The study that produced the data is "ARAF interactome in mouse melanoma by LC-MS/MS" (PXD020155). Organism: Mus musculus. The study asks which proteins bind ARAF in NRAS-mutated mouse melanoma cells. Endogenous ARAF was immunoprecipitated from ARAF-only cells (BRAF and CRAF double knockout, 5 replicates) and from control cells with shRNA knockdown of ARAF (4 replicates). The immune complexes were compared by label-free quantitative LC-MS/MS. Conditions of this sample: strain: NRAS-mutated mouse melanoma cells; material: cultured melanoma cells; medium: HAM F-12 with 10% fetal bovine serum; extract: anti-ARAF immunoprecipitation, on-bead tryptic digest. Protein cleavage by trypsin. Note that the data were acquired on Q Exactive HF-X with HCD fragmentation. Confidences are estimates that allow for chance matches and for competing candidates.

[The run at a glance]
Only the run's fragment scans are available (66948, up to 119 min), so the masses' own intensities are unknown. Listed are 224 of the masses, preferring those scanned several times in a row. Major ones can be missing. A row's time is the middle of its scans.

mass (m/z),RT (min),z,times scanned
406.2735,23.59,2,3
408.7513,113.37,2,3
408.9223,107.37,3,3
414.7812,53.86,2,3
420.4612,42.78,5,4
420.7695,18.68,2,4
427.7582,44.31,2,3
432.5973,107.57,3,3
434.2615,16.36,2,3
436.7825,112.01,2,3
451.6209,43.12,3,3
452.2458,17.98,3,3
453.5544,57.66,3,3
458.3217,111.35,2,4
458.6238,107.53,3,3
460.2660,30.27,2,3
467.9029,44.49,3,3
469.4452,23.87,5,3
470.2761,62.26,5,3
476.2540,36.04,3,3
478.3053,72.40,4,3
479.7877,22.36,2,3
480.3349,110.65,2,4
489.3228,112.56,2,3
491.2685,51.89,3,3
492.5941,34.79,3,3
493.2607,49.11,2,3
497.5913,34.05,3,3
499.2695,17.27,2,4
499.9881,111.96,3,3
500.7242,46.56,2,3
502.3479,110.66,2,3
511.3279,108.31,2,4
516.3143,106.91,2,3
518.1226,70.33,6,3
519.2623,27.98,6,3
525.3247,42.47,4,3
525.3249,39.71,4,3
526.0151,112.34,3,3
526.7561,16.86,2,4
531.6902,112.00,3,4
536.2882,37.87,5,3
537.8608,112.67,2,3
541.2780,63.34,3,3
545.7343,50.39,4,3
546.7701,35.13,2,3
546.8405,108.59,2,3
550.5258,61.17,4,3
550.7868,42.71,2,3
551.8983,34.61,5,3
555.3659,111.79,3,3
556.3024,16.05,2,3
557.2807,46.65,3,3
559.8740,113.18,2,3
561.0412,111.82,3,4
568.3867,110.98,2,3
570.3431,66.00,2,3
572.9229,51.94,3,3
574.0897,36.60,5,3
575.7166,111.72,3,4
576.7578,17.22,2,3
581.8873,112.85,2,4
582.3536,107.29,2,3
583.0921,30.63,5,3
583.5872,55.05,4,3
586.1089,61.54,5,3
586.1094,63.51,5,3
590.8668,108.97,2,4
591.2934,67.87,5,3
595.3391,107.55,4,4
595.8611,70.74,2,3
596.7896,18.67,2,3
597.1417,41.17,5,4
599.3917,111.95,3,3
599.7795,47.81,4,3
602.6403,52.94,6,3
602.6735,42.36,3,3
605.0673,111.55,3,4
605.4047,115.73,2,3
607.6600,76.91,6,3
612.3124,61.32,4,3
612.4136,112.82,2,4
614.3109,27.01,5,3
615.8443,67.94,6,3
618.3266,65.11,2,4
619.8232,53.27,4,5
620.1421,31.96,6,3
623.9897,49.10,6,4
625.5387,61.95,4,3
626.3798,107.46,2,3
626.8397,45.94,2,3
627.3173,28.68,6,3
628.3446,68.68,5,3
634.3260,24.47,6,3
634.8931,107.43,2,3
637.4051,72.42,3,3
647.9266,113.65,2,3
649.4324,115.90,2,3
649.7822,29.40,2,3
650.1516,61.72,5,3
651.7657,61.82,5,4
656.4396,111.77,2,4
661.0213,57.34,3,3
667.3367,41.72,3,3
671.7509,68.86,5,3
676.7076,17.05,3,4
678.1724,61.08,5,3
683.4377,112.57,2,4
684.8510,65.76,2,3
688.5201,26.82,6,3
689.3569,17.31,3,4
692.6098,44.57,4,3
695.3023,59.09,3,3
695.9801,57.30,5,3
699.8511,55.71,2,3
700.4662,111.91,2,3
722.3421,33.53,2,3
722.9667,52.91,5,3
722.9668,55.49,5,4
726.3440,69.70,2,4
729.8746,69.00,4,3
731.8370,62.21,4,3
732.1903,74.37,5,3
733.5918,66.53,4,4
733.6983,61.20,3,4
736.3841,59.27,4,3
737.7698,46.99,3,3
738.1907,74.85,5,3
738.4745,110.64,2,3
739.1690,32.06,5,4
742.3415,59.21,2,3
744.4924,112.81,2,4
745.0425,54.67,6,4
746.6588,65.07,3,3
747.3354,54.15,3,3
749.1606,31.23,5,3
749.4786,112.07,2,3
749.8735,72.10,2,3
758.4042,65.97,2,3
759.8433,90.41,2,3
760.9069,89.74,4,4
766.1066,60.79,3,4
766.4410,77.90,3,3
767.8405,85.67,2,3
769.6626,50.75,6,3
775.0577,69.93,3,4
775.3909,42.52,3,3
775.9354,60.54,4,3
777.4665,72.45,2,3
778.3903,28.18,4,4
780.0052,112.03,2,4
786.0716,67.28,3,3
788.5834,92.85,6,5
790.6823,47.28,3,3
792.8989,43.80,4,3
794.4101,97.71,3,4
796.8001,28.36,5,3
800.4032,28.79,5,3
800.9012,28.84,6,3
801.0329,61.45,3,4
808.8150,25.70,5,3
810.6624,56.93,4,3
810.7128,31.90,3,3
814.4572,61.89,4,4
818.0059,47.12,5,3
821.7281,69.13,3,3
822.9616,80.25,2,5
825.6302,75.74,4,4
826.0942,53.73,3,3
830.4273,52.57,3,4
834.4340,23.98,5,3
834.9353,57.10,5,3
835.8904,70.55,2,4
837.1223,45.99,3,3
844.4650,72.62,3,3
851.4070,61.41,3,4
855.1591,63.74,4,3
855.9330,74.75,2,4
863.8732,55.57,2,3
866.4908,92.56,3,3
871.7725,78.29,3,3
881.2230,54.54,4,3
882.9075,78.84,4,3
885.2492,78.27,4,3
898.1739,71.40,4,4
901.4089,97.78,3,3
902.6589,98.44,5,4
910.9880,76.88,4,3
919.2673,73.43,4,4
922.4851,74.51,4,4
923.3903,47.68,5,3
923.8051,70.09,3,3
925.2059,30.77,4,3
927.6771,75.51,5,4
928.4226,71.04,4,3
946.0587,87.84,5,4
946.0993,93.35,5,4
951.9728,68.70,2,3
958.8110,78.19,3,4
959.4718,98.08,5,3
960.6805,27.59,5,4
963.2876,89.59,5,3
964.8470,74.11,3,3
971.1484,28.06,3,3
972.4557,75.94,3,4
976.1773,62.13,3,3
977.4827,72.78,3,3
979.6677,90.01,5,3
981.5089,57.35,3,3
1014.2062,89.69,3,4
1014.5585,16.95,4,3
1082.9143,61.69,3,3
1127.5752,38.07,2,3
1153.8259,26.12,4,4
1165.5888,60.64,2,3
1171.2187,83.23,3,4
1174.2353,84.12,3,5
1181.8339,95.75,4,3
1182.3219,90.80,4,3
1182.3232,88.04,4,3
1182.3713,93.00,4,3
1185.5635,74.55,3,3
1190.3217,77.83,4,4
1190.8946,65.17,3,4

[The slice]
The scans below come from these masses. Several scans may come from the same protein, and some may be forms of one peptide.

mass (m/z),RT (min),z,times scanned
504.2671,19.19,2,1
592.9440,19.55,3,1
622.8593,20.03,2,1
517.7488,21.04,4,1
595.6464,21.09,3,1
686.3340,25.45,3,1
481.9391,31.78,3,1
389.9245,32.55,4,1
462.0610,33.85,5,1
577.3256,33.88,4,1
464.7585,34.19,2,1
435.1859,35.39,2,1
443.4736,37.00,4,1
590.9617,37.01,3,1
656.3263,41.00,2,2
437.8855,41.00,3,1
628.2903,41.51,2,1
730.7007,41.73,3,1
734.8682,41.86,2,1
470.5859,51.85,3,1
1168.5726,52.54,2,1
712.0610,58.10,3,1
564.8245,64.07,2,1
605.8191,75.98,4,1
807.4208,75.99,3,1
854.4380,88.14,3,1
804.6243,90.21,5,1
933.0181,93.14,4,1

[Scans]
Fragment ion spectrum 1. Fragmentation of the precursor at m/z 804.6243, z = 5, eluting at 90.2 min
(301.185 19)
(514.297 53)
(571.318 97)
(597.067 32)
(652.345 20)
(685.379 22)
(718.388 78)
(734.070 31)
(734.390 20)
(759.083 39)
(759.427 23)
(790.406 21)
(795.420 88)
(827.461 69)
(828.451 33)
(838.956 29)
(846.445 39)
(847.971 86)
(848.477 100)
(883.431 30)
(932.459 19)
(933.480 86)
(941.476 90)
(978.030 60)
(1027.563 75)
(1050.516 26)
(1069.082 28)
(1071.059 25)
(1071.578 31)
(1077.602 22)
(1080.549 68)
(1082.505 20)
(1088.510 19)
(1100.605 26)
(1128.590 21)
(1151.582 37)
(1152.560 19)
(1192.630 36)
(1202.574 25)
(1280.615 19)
Putative peptide: VRFATHAAALSVRNLSPYVSNELLEEAFSQFGPIER (90%)
Source protein: Splicing factor, proline- and glutamine-rich (Sfpq, Q8VIJ6)
Peak assignments: 514.297 y4, 571.318 y5, 685.379 b19^3, 718.388 y6, 795.420 b22^3, 838.956 b16-H2O^2, 846.445 y7, 847.971 b16^2, 848.477 b16^2 iso1, 932.459 y24^3, 933.480 y8, 978.030 b18^2, 1027.563 b19^2, 1080.549 y9, 1151.582 y10, 1192.630 b22^2, 1280.615 y11

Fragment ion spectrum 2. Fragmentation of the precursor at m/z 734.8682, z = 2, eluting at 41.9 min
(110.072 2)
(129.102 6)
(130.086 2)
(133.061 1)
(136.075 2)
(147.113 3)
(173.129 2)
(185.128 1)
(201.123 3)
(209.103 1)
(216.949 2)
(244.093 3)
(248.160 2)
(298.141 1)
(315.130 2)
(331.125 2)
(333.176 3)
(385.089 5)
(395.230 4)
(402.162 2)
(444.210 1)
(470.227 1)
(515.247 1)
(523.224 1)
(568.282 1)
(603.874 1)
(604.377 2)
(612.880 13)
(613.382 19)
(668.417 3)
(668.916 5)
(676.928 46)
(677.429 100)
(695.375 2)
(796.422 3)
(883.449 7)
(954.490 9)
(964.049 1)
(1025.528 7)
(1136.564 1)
Putative peptide: LSDQAASTNSVFTK (99%)
Source protein: Tax1-binding protein 1 homolog (Tax1bp1, Q3UKC1)
Peak assignments: 129.102 y1-H2O, 130.086 y1-NH3, 147.113 y1, 173.129 a2, 201.123 b2, 248.160 y2, 298.141 b3-H2O, 395.230 y3, 444.210 b4, 515.247 b5, 695.375 y6, 796.422 y7, 883.449 y8, 954.490 y9, 1025.528 y10, 1136.564 y11-NH3

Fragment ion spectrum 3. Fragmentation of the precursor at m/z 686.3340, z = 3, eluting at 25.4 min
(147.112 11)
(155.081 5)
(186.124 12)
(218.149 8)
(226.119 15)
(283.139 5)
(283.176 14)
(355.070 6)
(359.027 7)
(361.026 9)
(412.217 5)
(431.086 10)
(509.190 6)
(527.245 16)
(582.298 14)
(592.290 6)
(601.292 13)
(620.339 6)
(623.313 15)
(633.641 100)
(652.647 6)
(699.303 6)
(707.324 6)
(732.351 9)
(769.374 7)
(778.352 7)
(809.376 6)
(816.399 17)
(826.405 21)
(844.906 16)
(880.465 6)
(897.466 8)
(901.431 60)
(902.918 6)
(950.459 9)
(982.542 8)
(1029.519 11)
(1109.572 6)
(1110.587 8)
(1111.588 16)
Putative peptide: not identified

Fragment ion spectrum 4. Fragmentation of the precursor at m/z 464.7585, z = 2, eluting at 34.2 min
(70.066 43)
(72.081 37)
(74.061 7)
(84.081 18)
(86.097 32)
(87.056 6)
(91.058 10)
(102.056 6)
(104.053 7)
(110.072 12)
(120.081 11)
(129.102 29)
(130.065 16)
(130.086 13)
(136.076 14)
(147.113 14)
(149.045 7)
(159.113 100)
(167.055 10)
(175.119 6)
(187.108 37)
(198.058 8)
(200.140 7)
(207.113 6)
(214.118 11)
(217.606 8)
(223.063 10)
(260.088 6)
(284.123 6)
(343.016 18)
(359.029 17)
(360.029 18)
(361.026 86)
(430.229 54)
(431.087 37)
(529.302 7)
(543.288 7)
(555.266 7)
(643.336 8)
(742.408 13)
Putative peptide: SVVNVPGEK (99%)
Source protein: Apoptosis-stimulating of p53 protein 1 (Ppp1r13b, Q62415)
Peak assignments: 70.066 immonium P, 72.081 immonium V, 84.081 immonium K-NH3, 87.056 immonium N, 102.056 immonium E, 129.102 y1-H2O, 130.086 y1-NH3, 147.113 y1, 159.113 a2, 187.108 b2, 214.118 internal VN, 284.123 internal PGE, 430.229 y4, 529.302 y5, 643.336 y6, 742.408 y7

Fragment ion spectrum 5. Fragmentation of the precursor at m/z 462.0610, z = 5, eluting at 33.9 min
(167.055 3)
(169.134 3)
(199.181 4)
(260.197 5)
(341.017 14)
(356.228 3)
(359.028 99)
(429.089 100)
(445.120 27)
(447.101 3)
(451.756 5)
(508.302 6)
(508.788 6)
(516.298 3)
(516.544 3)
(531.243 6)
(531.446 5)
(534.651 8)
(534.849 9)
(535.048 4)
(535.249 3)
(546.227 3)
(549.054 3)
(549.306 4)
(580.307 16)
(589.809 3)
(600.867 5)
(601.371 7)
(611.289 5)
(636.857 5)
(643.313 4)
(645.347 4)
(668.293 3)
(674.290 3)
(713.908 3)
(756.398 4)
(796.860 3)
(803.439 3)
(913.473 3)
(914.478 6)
Putative peptide: IMHRDVKPSNILVNSRGEIK (90%)
Source protein: Dual specificity mitogen-activated protein kinase kinase 1 (Map2k1, P31938) (or a close relative)
Peak assignments: 260.197 y2, 451.756 y8^2, 508.302 y9^2, 589.809 b10^2, 713.908 y13^2, 803.439 y7

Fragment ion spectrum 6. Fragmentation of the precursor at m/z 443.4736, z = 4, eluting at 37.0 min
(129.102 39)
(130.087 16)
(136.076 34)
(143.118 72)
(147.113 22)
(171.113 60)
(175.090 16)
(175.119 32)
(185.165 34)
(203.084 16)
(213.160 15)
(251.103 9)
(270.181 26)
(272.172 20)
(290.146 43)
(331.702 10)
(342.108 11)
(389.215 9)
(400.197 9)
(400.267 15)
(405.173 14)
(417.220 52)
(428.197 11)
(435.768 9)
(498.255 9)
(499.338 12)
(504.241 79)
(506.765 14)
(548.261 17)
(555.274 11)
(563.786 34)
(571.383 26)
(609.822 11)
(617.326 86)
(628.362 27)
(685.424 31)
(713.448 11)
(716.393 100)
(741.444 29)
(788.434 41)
Putative peptide: KEWLRSPDNPMNQR (90%)
Source protein: Coiled-coil domain-containing protein 124 (Ccdc124, Q9D8X2)
Peak assignments: 175.119 y1, 400.197 y3-NH3, 417.220 y3, 498.255 b8-NH3^2, 506.765 b8^2, 548.261 y4, 555.274 b9-NH3^2, 563.786 b9^2

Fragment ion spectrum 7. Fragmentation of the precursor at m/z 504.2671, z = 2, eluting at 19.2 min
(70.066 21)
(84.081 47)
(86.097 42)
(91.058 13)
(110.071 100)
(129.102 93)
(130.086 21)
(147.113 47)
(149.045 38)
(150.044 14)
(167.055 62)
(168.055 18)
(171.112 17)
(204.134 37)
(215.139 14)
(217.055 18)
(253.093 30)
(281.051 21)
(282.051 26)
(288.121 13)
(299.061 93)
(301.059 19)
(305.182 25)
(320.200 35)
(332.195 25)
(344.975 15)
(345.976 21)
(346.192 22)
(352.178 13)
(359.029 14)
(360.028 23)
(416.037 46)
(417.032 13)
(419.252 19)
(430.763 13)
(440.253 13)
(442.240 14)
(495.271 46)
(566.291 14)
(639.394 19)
Putative peptide: HDSLLHGTK (99%)
Source protein: DNA replication licensing factor MCM3 (Mcm3, P25206)
Peak assignments: 84.081 immonium K-NH3, 86.097 immonium L/I, 110.071 immonium H, 129.102 y1-H2O, 130.086 y1-NH3, 147.113 y1, 253.093 b2, 305.182 y3, 352.178 b6^2, 442.240 y4, 566.291 b5

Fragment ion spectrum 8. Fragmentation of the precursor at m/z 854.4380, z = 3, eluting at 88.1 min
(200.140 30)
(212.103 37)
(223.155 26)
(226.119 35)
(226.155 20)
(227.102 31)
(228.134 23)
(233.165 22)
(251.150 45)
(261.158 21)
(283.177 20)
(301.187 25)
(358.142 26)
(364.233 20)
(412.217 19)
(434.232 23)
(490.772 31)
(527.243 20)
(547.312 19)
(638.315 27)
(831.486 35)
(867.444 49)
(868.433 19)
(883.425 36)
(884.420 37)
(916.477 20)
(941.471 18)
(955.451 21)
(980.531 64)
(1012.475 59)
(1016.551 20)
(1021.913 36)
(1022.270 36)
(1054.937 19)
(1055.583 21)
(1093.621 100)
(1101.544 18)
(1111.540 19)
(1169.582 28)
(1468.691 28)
Putative peptide: THLRDMIILPEMVGSMVGVYN[+0.9840]GK (70%)
Source protein: Small ribosomal subunit protein uS19 (Rps15, P62843), if the peptide is right
Peak assignments: 358.142 internal PEM, 434.232 b7^2, 490.772 b8^2, 547.312 b9^2, 638.315 y6, 867.444 b7, 868.433 y8, 955.451 y9, 980.531 b8, 1012.475 y10, 1093.621 b9, 1111.540 y11, 1468.691 y14

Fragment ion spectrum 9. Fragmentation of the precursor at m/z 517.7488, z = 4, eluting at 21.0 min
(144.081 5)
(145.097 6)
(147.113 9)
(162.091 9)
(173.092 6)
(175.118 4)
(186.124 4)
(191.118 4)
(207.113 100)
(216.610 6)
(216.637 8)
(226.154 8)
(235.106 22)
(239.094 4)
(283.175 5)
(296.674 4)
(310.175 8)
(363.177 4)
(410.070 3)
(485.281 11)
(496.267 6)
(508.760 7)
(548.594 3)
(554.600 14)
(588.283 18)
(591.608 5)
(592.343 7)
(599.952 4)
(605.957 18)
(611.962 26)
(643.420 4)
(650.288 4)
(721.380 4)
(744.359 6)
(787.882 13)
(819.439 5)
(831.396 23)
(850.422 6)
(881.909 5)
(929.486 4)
Putative peptide: SFATSSHRNTEEEGPKYK (99%)
Source protein: Bcl-2-associated transcription factor 1 (Bclaf1, Q8K019)
Peak assignments: 145.097 internal AT-CO, 147.113 y1, 173.092 internal AT, 207.113 a2, 226.154 internal PK, 235.106 b2, 283.175 internal GPK, 296.674 y5^2, 310.175 y2, 554.600 y14^3, 588.283 y15^3, 592.343 y5, 611.962 y16^3, 721.380 y6, 744.359 y12^2, 787.882 y13^2, 831.396 y14^2, 850.422 y7, 881.909 y15^2

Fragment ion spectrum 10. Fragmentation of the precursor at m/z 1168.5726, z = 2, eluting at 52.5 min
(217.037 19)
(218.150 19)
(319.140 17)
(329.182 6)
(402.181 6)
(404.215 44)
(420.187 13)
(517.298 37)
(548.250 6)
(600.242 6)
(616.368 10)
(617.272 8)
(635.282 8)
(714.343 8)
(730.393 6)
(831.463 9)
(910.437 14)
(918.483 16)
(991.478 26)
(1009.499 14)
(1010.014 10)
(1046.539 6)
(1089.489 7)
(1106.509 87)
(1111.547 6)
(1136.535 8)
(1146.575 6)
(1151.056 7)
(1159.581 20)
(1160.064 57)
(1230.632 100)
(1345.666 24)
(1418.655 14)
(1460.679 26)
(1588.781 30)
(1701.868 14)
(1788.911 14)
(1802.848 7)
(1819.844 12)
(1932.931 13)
Putative peptide: NGFTQSLKDDPSQSTNVLGEAK (75%)
Peak assignments: 218.150 y2, 319.140 b3, 329.182 y3-H2O, 402.181 b4-H2O, 404.215 y4, 420.187 b4, 517.298 y5, 548.250 b5, 616.368 y6, 617.272 b6-H2O, 635.282 b6, 831.463 y8, 910.437 b17^2, 918.483 y9, 991.478 b9, 1009.499 y19^2, 1046.539 y10, 1089.489 b10-NH3, 1106.509 b10, 1111.547 y21^2, 1159.581 precursor-H2O^2, 1160.064 precursor-NH3^2, 1230.632 y12, 1345.666 y13, 1418.655 b13, 1460.679 y14, 1588.781 y15, 1701.868 y16, 1788.911 y17, 1802.848 b17-NH3, 1819.844 b17, 1932.931 b18

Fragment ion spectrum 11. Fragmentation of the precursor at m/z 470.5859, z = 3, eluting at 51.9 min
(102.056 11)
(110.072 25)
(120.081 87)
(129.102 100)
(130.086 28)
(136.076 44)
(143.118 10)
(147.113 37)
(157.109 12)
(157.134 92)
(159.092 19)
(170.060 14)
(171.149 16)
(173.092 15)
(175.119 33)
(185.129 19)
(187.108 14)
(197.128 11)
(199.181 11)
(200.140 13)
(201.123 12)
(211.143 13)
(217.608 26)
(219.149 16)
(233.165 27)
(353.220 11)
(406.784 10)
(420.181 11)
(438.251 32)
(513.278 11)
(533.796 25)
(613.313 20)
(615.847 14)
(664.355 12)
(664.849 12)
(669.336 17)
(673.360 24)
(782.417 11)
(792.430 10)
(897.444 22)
Putative peptide: AIAEKDLGNGFFK (99%)
Source protein: RNA polymerase II-associated protein 3 (Rpap3, Q9D706)
Peak assignments: 102.056 immonium E, 120.081 immonium F, 129.102 y1-H2O, 130.086 y1-NH3, 147.113 y1, 157.134 a2, 185.129 b2, 513.278 y9^2, 613.313 y11^2, 669.336 y6, 782.417 y7, 897.444 y8

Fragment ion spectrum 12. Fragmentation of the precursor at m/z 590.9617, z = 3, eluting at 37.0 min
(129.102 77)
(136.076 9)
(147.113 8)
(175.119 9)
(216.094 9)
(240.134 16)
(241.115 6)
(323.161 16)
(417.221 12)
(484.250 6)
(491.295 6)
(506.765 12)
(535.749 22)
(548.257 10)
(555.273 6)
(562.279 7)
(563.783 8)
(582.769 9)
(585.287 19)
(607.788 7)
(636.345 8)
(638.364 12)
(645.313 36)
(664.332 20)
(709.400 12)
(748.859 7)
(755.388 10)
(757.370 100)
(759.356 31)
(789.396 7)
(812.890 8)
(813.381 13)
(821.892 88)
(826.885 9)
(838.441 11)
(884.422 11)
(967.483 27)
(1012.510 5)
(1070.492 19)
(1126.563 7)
Same neutral mass as scan 6, in a different charge state and at about the same time. The peaks in common include scan 6's b8^2, b9^2, y1, y3 and y4.
Putative peptide: KEWLRSPDNPMNQR (99%)
Source protein: Coiled-coil domain-containing protein 124 (Ccdc124, Q9D8X2)
Peak assignments: 175.119 y1, 240.134 b2-H2O, 241.115 b2-NH3, 323.161 y5^2, 417.221 y3, 506.765 b8^2, 548.257 y4, 555.273 b9-NH3^2, 563.783 b9^2, 585.287 precursor-NH3^3, 607.788 y10^2, 645.313 y5, 664.332 y11^2, 748.859 y12-NH3^2, 757.370 y12^2, 759.356 y6, 812.890 y13-H2O^2, 813.381 y13-NH3^2, 821.892 y13^2, 1012.510 b8, 1126.563 b9

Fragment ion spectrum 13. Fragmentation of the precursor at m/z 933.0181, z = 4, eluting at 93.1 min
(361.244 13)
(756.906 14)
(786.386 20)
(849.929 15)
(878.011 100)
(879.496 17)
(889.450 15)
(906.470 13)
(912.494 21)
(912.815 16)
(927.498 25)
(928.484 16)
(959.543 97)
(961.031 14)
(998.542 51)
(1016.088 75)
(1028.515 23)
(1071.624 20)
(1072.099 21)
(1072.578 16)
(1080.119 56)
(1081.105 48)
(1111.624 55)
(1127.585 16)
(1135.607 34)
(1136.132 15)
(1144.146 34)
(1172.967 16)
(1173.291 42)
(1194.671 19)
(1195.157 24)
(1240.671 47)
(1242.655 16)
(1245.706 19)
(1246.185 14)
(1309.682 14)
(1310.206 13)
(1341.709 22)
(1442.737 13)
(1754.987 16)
Putative peptide: LVLAGRMGEAIETTQQLYPSLLERNPNLLFTLK (90%)
Source protein: Ran-binding protein 9 (Ranbp9, P69566)
Peak assignments: 361.244 y3, 849.929 b16^2, 878.011 y15^2, 906.470 b17^2, 927.498 b9, 959.543 y16^2, 998.542 b10, 1016.088 y17^2, 1080.119 y18^2, 1111.624 b11, 1127.585 b21-H2O^2, 1144.146 y19^2, 1172.967 y31^3, 1194.671 y20^2, 1240.671 b12, 1341.709 b13, 1754.987 y15

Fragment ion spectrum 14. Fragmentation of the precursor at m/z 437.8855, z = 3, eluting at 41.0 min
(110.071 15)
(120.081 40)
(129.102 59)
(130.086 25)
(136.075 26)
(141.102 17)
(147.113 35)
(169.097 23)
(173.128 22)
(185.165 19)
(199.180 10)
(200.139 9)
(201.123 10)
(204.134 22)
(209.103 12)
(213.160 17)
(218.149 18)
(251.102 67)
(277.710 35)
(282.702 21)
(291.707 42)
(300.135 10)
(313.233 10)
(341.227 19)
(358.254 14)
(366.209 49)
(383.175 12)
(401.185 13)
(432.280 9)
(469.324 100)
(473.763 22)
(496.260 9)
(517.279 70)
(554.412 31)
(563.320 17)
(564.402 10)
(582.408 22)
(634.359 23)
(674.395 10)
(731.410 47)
Putative peptide: DYSGFAGVSRPR (60%)
Source protein: Bcl-2-associated transcription factor 1 (Bclaf1, Q8K019), if the peptide is right
Peak assignments: 120.081 immonium F, 136.075 immonium Y, 251.102 a2, 473.763 y9^2, 517.279 y10^2
Likely interfering peptide: RALKIPAMTIAK (3+, m/z 438.28): 147.113 y1, 218.149 y2, 341.227 b3, 432.280 y4, 469.324 b4, 563.320 y5, 582.408 b5, 634.359 y6, 731.410 y7

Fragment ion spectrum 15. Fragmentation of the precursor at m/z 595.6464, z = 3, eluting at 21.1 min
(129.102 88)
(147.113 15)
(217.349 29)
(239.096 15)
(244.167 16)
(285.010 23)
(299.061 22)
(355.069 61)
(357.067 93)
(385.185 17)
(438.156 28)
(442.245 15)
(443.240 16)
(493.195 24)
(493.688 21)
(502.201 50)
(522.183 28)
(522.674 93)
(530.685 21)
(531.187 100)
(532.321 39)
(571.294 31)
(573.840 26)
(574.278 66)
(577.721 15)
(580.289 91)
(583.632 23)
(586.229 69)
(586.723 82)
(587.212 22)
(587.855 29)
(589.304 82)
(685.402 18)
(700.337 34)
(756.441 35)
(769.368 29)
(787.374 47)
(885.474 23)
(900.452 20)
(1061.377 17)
Putative peptide: RAAGSQESLEAGNAKAPK (99%)
Source protein: Sister chromatid cohesion protein PDS5 homolog A (Pds5a, Q6A026)
Peak assignments: 129.102 y1-H2O, 147.113 y1, 244.167 y2, 385.185 b8-H2O^2, 443.240 b5, 571.294 b6, 685.402 y7, 700.337 b7, 756.441 y8, 769.368 b8-H2O, 787.374 b8, 885.474 y9, 900.452 b9

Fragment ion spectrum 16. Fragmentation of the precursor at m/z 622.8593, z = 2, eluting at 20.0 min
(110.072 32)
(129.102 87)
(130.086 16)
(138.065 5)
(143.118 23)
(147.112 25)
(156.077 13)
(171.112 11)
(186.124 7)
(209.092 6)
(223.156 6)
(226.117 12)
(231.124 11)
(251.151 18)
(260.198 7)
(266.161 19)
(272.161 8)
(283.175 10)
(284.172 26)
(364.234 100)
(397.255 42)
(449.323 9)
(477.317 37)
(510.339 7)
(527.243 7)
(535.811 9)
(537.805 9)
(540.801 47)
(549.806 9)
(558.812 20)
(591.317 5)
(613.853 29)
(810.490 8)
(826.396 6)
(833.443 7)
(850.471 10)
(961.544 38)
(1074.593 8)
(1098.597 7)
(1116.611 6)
Putative peptide: GLTYLREKHK (99%)
Source protein: Dual specificity mitogen-activated protein kinase kinase 1 (Map2k1, P31938)
Peak assignments: 110.072 immonium H, 129.102 y1-H2O, 130.086 y1-NH3, 143.118 a2, 147.112 y1, 171.112 b2, 266.161 y2-H2O, 272.161 b3, 284.172 y2, 537.805 y8^2, 540.801 b9-H2O^2, 549.806 b9^2, 613.853 precursor-H2O^2, 810.490 y6, 833.443 b7, 961.544 b8, 1074.593 y8, 1098.597 b9

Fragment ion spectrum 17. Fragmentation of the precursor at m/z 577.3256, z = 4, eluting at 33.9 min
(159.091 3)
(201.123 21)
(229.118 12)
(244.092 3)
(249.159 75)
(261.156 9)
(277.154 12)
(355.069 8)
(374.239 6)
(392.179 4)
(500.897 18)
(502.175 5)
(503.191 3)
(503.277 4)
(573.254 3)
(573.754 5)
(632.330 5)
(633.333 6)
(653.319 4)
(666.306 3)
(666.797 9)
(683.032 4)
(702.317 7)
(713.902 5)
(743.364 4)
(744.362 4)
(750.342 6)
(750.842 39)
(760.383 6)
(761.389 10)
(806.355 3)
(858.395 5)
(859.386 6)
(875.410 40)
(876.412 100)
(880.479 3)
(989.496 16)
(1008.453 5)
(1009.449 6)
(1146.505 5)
Putative peptide: IMHRDVKPSNILVNSRGEIK (60%)
Source protein: Dual specificity mitogen-activated protein kinase kinase 1 (Map2k1, P31938) (or a close relative), if the peptide is right
Peak assignments: 653.319 b5, 683.032 b18^3, 713.902 y13^2, 880.479 b7
Likely interfering peptide: YIDQEELNK (2+, m/z 576.28): 261.156 y2, 277.154 b2, 374.239 y3, 392.179 b3, 760.383 y6, 875.410 y7

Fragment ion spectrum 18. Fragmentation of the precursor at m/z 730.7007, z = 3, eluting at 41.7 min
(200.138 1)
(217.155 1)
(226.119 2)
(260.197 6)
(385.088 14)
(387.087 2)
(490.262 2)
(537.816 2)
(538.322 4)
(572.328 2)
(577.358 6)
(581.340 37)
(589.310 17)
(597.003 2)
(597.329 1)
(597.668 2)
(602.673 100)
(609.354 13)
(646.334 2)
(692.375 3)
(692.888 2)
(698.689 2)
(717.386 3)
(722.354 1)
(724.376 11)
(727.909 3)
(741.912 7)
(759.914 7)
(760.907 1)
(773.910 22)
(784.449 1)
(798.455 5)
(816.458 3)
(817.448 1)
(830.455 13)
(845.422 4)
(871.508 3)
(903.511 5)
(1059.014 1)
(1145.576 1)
Putative peptide: no reliable match

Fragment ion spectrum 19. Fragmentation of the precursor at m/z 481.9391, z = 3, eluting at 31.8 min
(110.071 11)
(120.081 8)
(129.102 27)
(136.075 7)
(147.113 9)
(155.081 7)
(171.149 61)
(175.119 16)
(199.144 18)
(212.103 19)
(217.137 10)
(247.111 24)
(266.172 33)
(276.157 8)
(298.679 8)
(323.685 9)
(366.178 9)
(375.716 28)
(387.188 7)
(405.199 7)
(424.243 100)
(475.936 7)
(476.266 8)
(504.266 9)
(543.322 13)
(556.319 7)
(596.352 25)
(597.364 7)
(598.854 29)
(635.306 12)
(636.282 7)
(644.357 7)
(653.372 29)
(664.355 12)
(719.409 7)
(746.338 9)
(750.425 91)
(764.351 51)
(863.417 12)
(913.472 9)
Putative peptide: VTRAQIEDSLRR (90%)
Source protein: Coiled-coil domain-containing protein 124 (Ccdc124, Q9D8X2)
Peak assignments: 175.119 y1, 266.172 y4^2, 323.685 y5^2, 475.936 precursor-H2O^3, 476.266 precursor-NH3^3, 556.319 b5, 664.355 y11-NH3^2, 913.472 b8
Likely interfering peptide: VVEMVEEK (2+, m/z 481.75): 147.113 y1, 199.144 b2, 276.157 y2, 405.199 y3, 504.266 y4, 635.306 y5, 764.351 y6, 863.417 y7

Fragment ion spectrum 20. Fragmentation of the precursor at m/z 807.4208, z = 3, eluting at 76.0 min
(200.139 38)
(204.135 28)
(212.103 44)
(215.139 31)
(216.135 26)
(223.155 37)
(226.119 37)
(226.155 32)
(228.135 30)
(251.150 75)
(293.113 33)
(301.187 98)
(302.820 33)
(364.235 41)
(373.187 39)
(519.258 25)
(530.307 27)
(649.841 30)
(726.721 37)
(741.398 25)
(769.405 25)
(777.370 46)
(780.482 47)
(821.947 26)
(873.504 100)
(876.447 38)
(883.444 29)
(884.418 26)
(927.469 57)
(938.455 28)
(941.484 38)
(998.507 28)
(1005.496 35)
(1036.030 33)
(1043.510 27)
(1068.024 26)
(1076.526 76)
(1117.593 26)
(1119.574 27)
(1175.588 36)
Putative peptide: IQRFLSQPFQVAEVFTGHMGK (90%)
Source protein: ATP synthase F(1) complex catalytic subunit beta, mitochondrial (Atp5f1b, P56480)
Peak assignments: 204.135 y2, 373.187 internal QPF, 777.370 y7, 873.504 b7, 876.447 y8, 1005.496 y9, 1076.526 y10, 1175.588 y11

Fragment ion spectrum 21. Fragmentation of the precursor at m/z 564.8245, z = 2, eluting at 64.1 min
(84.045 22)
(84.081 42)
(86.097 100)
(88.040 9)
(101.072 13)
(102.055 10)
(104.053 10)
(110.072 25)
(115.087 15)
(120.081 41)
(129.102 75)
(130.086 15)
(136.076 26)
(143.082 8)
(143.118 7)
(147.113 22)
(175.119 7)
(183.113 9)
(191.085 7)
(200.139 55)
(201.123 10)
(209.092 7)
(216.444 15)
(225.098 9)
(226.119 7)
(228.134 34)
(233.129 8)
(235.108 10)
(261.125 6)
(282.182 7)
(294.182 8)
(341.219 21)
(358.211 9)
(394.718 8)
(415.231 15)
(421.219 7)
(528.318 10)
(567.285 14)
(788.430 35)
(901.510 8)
Putative peptide: NLLPYLGPNK (99%)
Source protein: Ras GTPase-activating protein 2 (Rasa2, P58069)
Peak assignments: 84.081 immonium K-NH3, 86.097 immonium L/I, 129.102 y1-H2O, 130.086 y1-NH3, 136.076 immonium Y, 147.113 y1, 200.139 a2, 228.134 b2, 233.129 internal PY-CO, 261.125 internal PY, 341.219 b3, 358.211 y3, 394.718 y7^2, 415.231 y4, 528.318 y5, 788.430 y7, 901.510 y8

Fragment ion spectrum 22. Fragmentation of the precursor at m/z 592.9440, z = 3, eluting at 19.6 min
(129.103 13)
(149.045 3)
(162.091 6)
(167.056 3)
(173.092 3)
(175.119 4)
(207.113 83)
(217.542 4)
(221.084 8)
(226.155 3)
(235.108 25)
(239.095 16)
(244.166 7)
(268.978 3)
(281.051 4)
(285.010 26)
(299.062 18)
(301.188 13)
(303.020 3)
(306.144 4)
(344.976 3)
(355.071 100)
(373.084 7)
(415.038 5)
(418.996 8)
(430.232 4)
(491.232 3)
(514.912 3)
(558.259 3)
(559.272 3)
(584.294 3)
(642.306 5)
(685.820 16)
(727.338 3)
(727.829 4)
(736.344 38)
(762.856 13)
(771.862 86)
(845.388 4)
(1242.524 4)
Relative to scan 9, this peptide measures about 291.16 Da lighter. Recurring here: that scan's b2. Shifted by that mass, divided by the ion's charge: scan 9's y5 to 301.188 (y3 here), y6 to 430.232 (y4 here), y7 to 559.272 (y5 here), y13^2 to 642.306 (y11^2 here), y14^2 to 685.820 (y12^2 here).
Putative peptide: SFATSSHRNTEEEGPK (99%)
Source protein: Bcl-2-associated transcription factor 1 (Bclaf1, Q8K019)
Peak assignments: 129.103 y1-H2O, 173.092 internal AT, 207.113 a2, 226.155 y2-H2O, 235.108 b2, 244.166 y2, 301.188 y3, 306.144 b3, 430.232 y4, 491.232 y13^3, 514.912 y14^3, 559.272 y5, 642.306 y11^2, 685.820 y12^2, 727.338 y13-H2O^2, 727.829 y13-NH3^2, 736.344 y13^2, 762.856 y14-H2O^2, 771.862 y14^2, 845.388 y15^2

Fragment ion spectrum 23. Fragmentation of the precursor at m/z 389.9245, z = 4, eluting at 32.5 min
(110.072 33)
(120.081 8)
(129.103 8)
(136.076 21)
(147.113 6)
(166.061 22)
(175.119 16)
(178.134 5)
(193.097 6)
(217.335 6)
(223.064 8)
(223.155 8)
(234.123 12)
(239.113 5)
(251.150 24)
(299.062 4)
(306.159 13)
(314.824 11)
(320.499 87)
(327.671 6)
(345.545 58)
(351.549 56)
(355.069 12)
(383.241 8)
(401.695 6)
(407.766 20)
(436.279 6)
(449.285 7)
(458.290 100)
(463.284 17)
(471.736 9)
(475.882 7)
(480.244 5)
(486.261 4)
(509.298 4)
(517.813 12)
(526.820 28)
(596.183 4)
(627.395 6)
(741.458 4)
Putative peptide: MGYMDPRERDMR (90%)
Source protein: Splicing factor, proline- and glutamine-rich (Sfpq, Q8VIJ6)
Peak assignments: 136.076 immonium Y, 175.119 y1, 193.097 y4^3, 306.159 y2, 320.499 y7^3, 471.736 y7-NH3^2, 475.882 y11^3, 480.244 y7^2

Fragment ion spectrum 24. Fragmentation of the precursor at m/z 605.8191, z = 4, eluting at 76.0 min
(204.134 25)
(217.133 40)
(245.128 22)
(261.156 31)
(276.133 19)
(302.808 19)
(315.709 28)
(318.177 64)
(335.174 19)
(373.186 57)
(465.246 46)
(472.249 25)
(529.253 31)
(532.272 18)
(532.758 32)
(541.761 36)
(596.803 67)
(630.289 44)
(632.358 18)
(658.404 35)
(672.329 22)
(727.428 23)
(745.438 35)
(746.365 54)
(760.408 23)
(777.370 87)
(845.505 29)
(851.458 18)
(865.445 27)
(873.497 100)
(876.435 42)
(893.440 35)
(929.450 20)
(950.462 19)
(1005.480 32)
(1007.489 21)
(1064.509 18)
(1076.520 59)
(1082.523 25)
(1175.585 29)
The same neutral mass as scan 20, in a different charge state and at about the same time. The peaks in common include scan 20's b7, y2, y7, y8, y9, y10 and y11.
Putative peptide: IQRFLSQPFQVAEVFTGHMGK (99%)
Source protein: ATP synthase F(1) complex catalytic subunit beta, mitochondrial (Atp5f1b, P56480)
Peak assignments: 204.134 y2, 335.174 y3, 373.186 internal QPF, 529.253 y5, 658.404 b5, 727.428 b6-H2O, 745.438 b6, 777.370 y7, 873.497 b7, 876.435 y8, 1005.480 y9, 1076.520 y10, 1175.585 y11

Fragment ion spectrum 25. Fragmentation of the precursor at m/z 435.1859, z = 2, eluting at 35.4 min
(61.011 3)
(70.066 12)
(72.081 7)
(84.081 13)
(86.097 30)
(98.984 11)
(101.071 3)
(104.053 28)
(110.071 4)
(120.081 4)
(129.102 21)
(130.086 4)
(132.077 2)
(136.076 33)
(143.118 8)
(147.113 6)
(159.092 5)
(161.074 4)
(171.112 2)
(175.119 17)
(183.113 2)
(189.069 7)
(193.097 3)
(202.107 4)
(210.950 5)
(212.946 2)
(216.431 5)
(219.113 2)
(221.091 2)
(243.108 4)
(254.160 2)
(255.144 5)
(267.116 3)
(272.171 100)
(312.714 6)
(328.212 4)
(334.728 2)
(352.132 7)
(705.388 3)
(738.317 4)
Putative peptide: MGYMDPR (99%)
Source protein: Splicing factor, proline- and glutamine-rich (Sfpq, Q8VIJ6)
Peak assignments: 70.066 immonium P, 104.053 immonium M, 136.076 immonium Y, 161.074 a2, 175.119 y1, 189.069 b2, 193.097 internal GY-CO, 221.091 internal GY, 254.160 y2-H2O, 255.144 y2-NH3, 272.171 y2, 352.132 b3, 738.317 y6

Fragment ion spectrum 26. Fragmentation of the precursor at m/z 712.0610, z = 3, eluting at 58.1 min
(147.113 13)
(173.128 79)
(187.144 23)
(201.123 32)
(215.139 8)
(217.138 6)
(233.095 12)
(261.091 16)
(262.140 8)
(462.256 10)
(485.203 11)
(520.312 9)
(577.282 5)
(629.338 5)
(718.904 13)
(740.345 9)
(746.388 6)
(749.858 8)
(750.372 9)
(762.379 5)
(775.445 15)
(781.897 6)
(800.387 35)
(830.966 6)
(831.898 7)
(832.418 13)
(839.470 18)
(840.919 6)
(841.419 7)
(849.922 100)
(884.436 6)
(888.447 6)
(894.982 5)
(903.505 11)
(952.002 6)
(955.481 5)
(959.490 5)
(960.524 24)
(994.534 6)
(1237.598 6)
Putative peptide: TLNQQLTNHIRESLPTLR (90%)
Source protein: Dynamin-2 (Dnm2, P39054)
Peak assignments: 187.144 a2, 215.139 b2, 718.904 y12^2, 775.445 y13^2, 830.966 y14-NH3^2, 839.470 y14^2, 894.982 y15-NH3^2, 903.505 y15^2, 952.002 y16-NH3^2, 960.524 y16^2

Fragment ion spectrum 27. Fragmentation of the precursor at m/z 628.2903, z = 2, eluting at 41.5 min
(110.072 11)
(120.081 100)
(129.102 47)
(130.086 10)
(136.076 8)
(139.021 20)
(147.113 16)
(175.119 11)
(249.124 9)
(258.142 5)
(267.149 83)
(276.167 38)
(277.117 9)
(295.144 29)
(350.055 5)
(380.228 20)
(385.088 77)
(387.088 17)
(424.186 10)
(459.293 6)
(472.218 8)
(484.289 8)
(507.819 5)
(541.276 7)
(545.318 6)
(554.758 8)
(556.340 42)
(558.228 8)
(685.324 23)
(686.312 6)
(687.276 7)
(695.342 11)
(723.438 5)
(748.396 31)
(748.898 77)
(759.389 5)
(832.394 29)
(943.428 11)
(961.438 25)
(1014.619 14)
Putative peptide: FFEFGSHEQK (99%)
Source protein: Pumilio homolog 1 (Pum1, Q80U78)
Peak assignments: 110.072 immonium H, 120.081 immonium F, 129.102 y1-H2O, 130.086 y1-NH3, 147.113 y1, 249.124 internal FE-CO, 258.142 y2-NH3, 267.149 a2, 277.117 internal FE, 295.144 b2, 424.186 b3, 472.218 y8-H2O^2, 541.276 y4, 554.758 y9^2, 685.324 y6, 832.394 y7, 943.428 y8-H2O, 961.438 y8

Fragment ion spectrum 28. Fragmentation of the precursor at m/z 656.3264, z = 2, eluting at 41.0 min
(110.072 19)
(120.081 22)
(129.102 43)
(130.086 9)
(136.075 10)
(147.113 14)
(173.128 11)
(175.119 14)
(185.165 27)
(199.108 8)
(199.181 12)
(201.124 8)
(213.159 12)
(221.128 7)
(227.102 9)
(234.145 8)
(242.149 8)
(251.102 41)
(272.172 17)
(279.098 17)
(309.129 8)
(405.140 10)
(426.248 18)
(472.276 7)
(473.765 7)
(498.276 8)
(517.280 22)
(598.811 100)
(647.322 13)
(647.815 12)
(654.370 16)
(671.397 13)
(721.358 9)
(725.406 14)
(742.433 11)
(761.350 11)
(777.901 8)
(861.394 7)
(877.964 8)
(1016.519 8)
Putative peptide: DYSGFAGVSRPR (99%)
Source protein: Bcl-2-associated transcription factor 1 (Bclaf1, Q8K019)
Peak assignments: 120.081 immonium F, 136.075 immonium Y, 175.119 y1, 251.102 a2, 272.172 y2, 279.098 b2, 405.140 b4-H2O, 473.765 y9^2, 498.276 y4-NH3, 517.280 y10^2, 598.811 y11^2, 647.322 precursor-H2O^2, 647.815 precursor-NH3^2, 654.370 y6-NH3, 671.397 y6, 725.406 y7-NH3, 742.433 y7, 1016.519 y10-NH3

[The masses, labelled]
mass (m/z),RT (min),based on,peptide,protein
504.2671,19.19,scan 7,HDSLLHGTK,Mcm3
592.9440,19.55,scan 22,SFATSSHRNTEEEGPK,Bclaf1
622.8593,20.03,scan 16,GLTYLREKHK,Map2k1
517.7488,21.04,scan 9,SFATSSHRNTEEEGPKYK,Bclaf1
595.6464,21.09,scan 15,RAAGSQESLEAGNAKAPK,Pds5a
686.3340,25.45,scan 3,unknown,-
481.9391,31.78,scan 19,VTRAQIEDSLRR,Ccdc124
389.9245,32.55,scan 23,MGYMDPRERDMR,Sfpq
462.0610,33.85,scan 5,IMHRDVKPSNILVNSRGEIK,Map2k1 (or a close relative)
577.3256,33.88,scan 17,IMHRDVKPSNILVNSRGEIK (uncertain),"Map2k1 (or a close relative), if the peptide is right"
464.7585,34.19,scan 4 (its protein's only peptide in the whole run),SVVNVPGEK,Ppp1r13b (rests on one peptide)
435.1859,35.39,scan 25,MGYMDPR,Sfpq
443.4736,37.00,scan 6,KEWLRSPDNPMNQR,Ccdc124
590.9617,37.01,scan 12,KEWLRSPDNPMNQR,Ccdc124
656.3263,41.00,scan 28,DYSGFAGVSRPR,Bclaf1
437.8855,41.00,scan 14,DYSGFAGVSRPR (uncertain),"Bclaf1, if the peptide is right"
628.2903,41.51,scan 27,FFEFGSHEQK,Pum1
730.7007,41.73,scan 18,unknown,-
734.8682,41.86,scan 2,LSDQAASTNSVFTK,Tax1bp1
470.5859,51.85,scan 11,AIAEKDLGNGFFK,Rpap3
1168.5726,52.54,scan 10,NGFTQSLKDDPSQSTNVLGEAK (uncertain),-
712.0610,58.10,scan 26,TLNQQLTNHIRESLPTLR,Dnm2
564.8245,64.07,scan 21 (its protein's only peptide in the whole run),NLLPYLGPNK,Rasa2 (rests on one peptide)
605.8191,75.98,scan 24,IQRFLSQPFQVAEVFTGHMGK,Atp5f1b
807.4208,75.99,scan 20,IQRFLSQPFQVAEVFTGHMGK,Atp5f1b
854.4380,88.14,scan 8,THLRDMIILPEMVGSMVGVYN[+0.9840]GK (uncertain),"Rps15, if the peptide is right"
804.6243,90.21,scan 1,VRFATHAAALSVRNLSPYVSNELLEEAFSQFGPIER,Sfpq
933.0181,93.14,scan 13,LVLAGRMGEAIETTQQLYPSLLERNPNLLFTLK,Ranbp9

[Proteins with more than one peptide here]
- Scans 1, 23 and 25: 3 peptides of Splicing factor, proline- and glutamine-rich (Sfpq, Q8VIJ6). These scans cover residues 356-391 and 592-603 of its 699 residues.
- Scans 5 and 16: 2 peptides of Dual specificity mitogen-activated protein kinase kinase 1 (Map2k1, P31938). These scans cover residues 176-205 of its 393 residues. 1 of the peptides could also come from a close relative. Scan 17 may belong here too.
- Scans 6, 12 and 19: 2 peptides of Coiled-coil domain-containing protein 124 (Ccdc124, Q9D8X2). These scans cover residues 94-105 and 196-209 of its 217 residues.
- Scans 9, 22 and 28: 3 peptides of Bcl-2-associated transcription factor 1 (Bclaf1, Q8K019). These scans cover residues 420-437 and 784-795 of its 919 residues. Scan 14 may belong here too.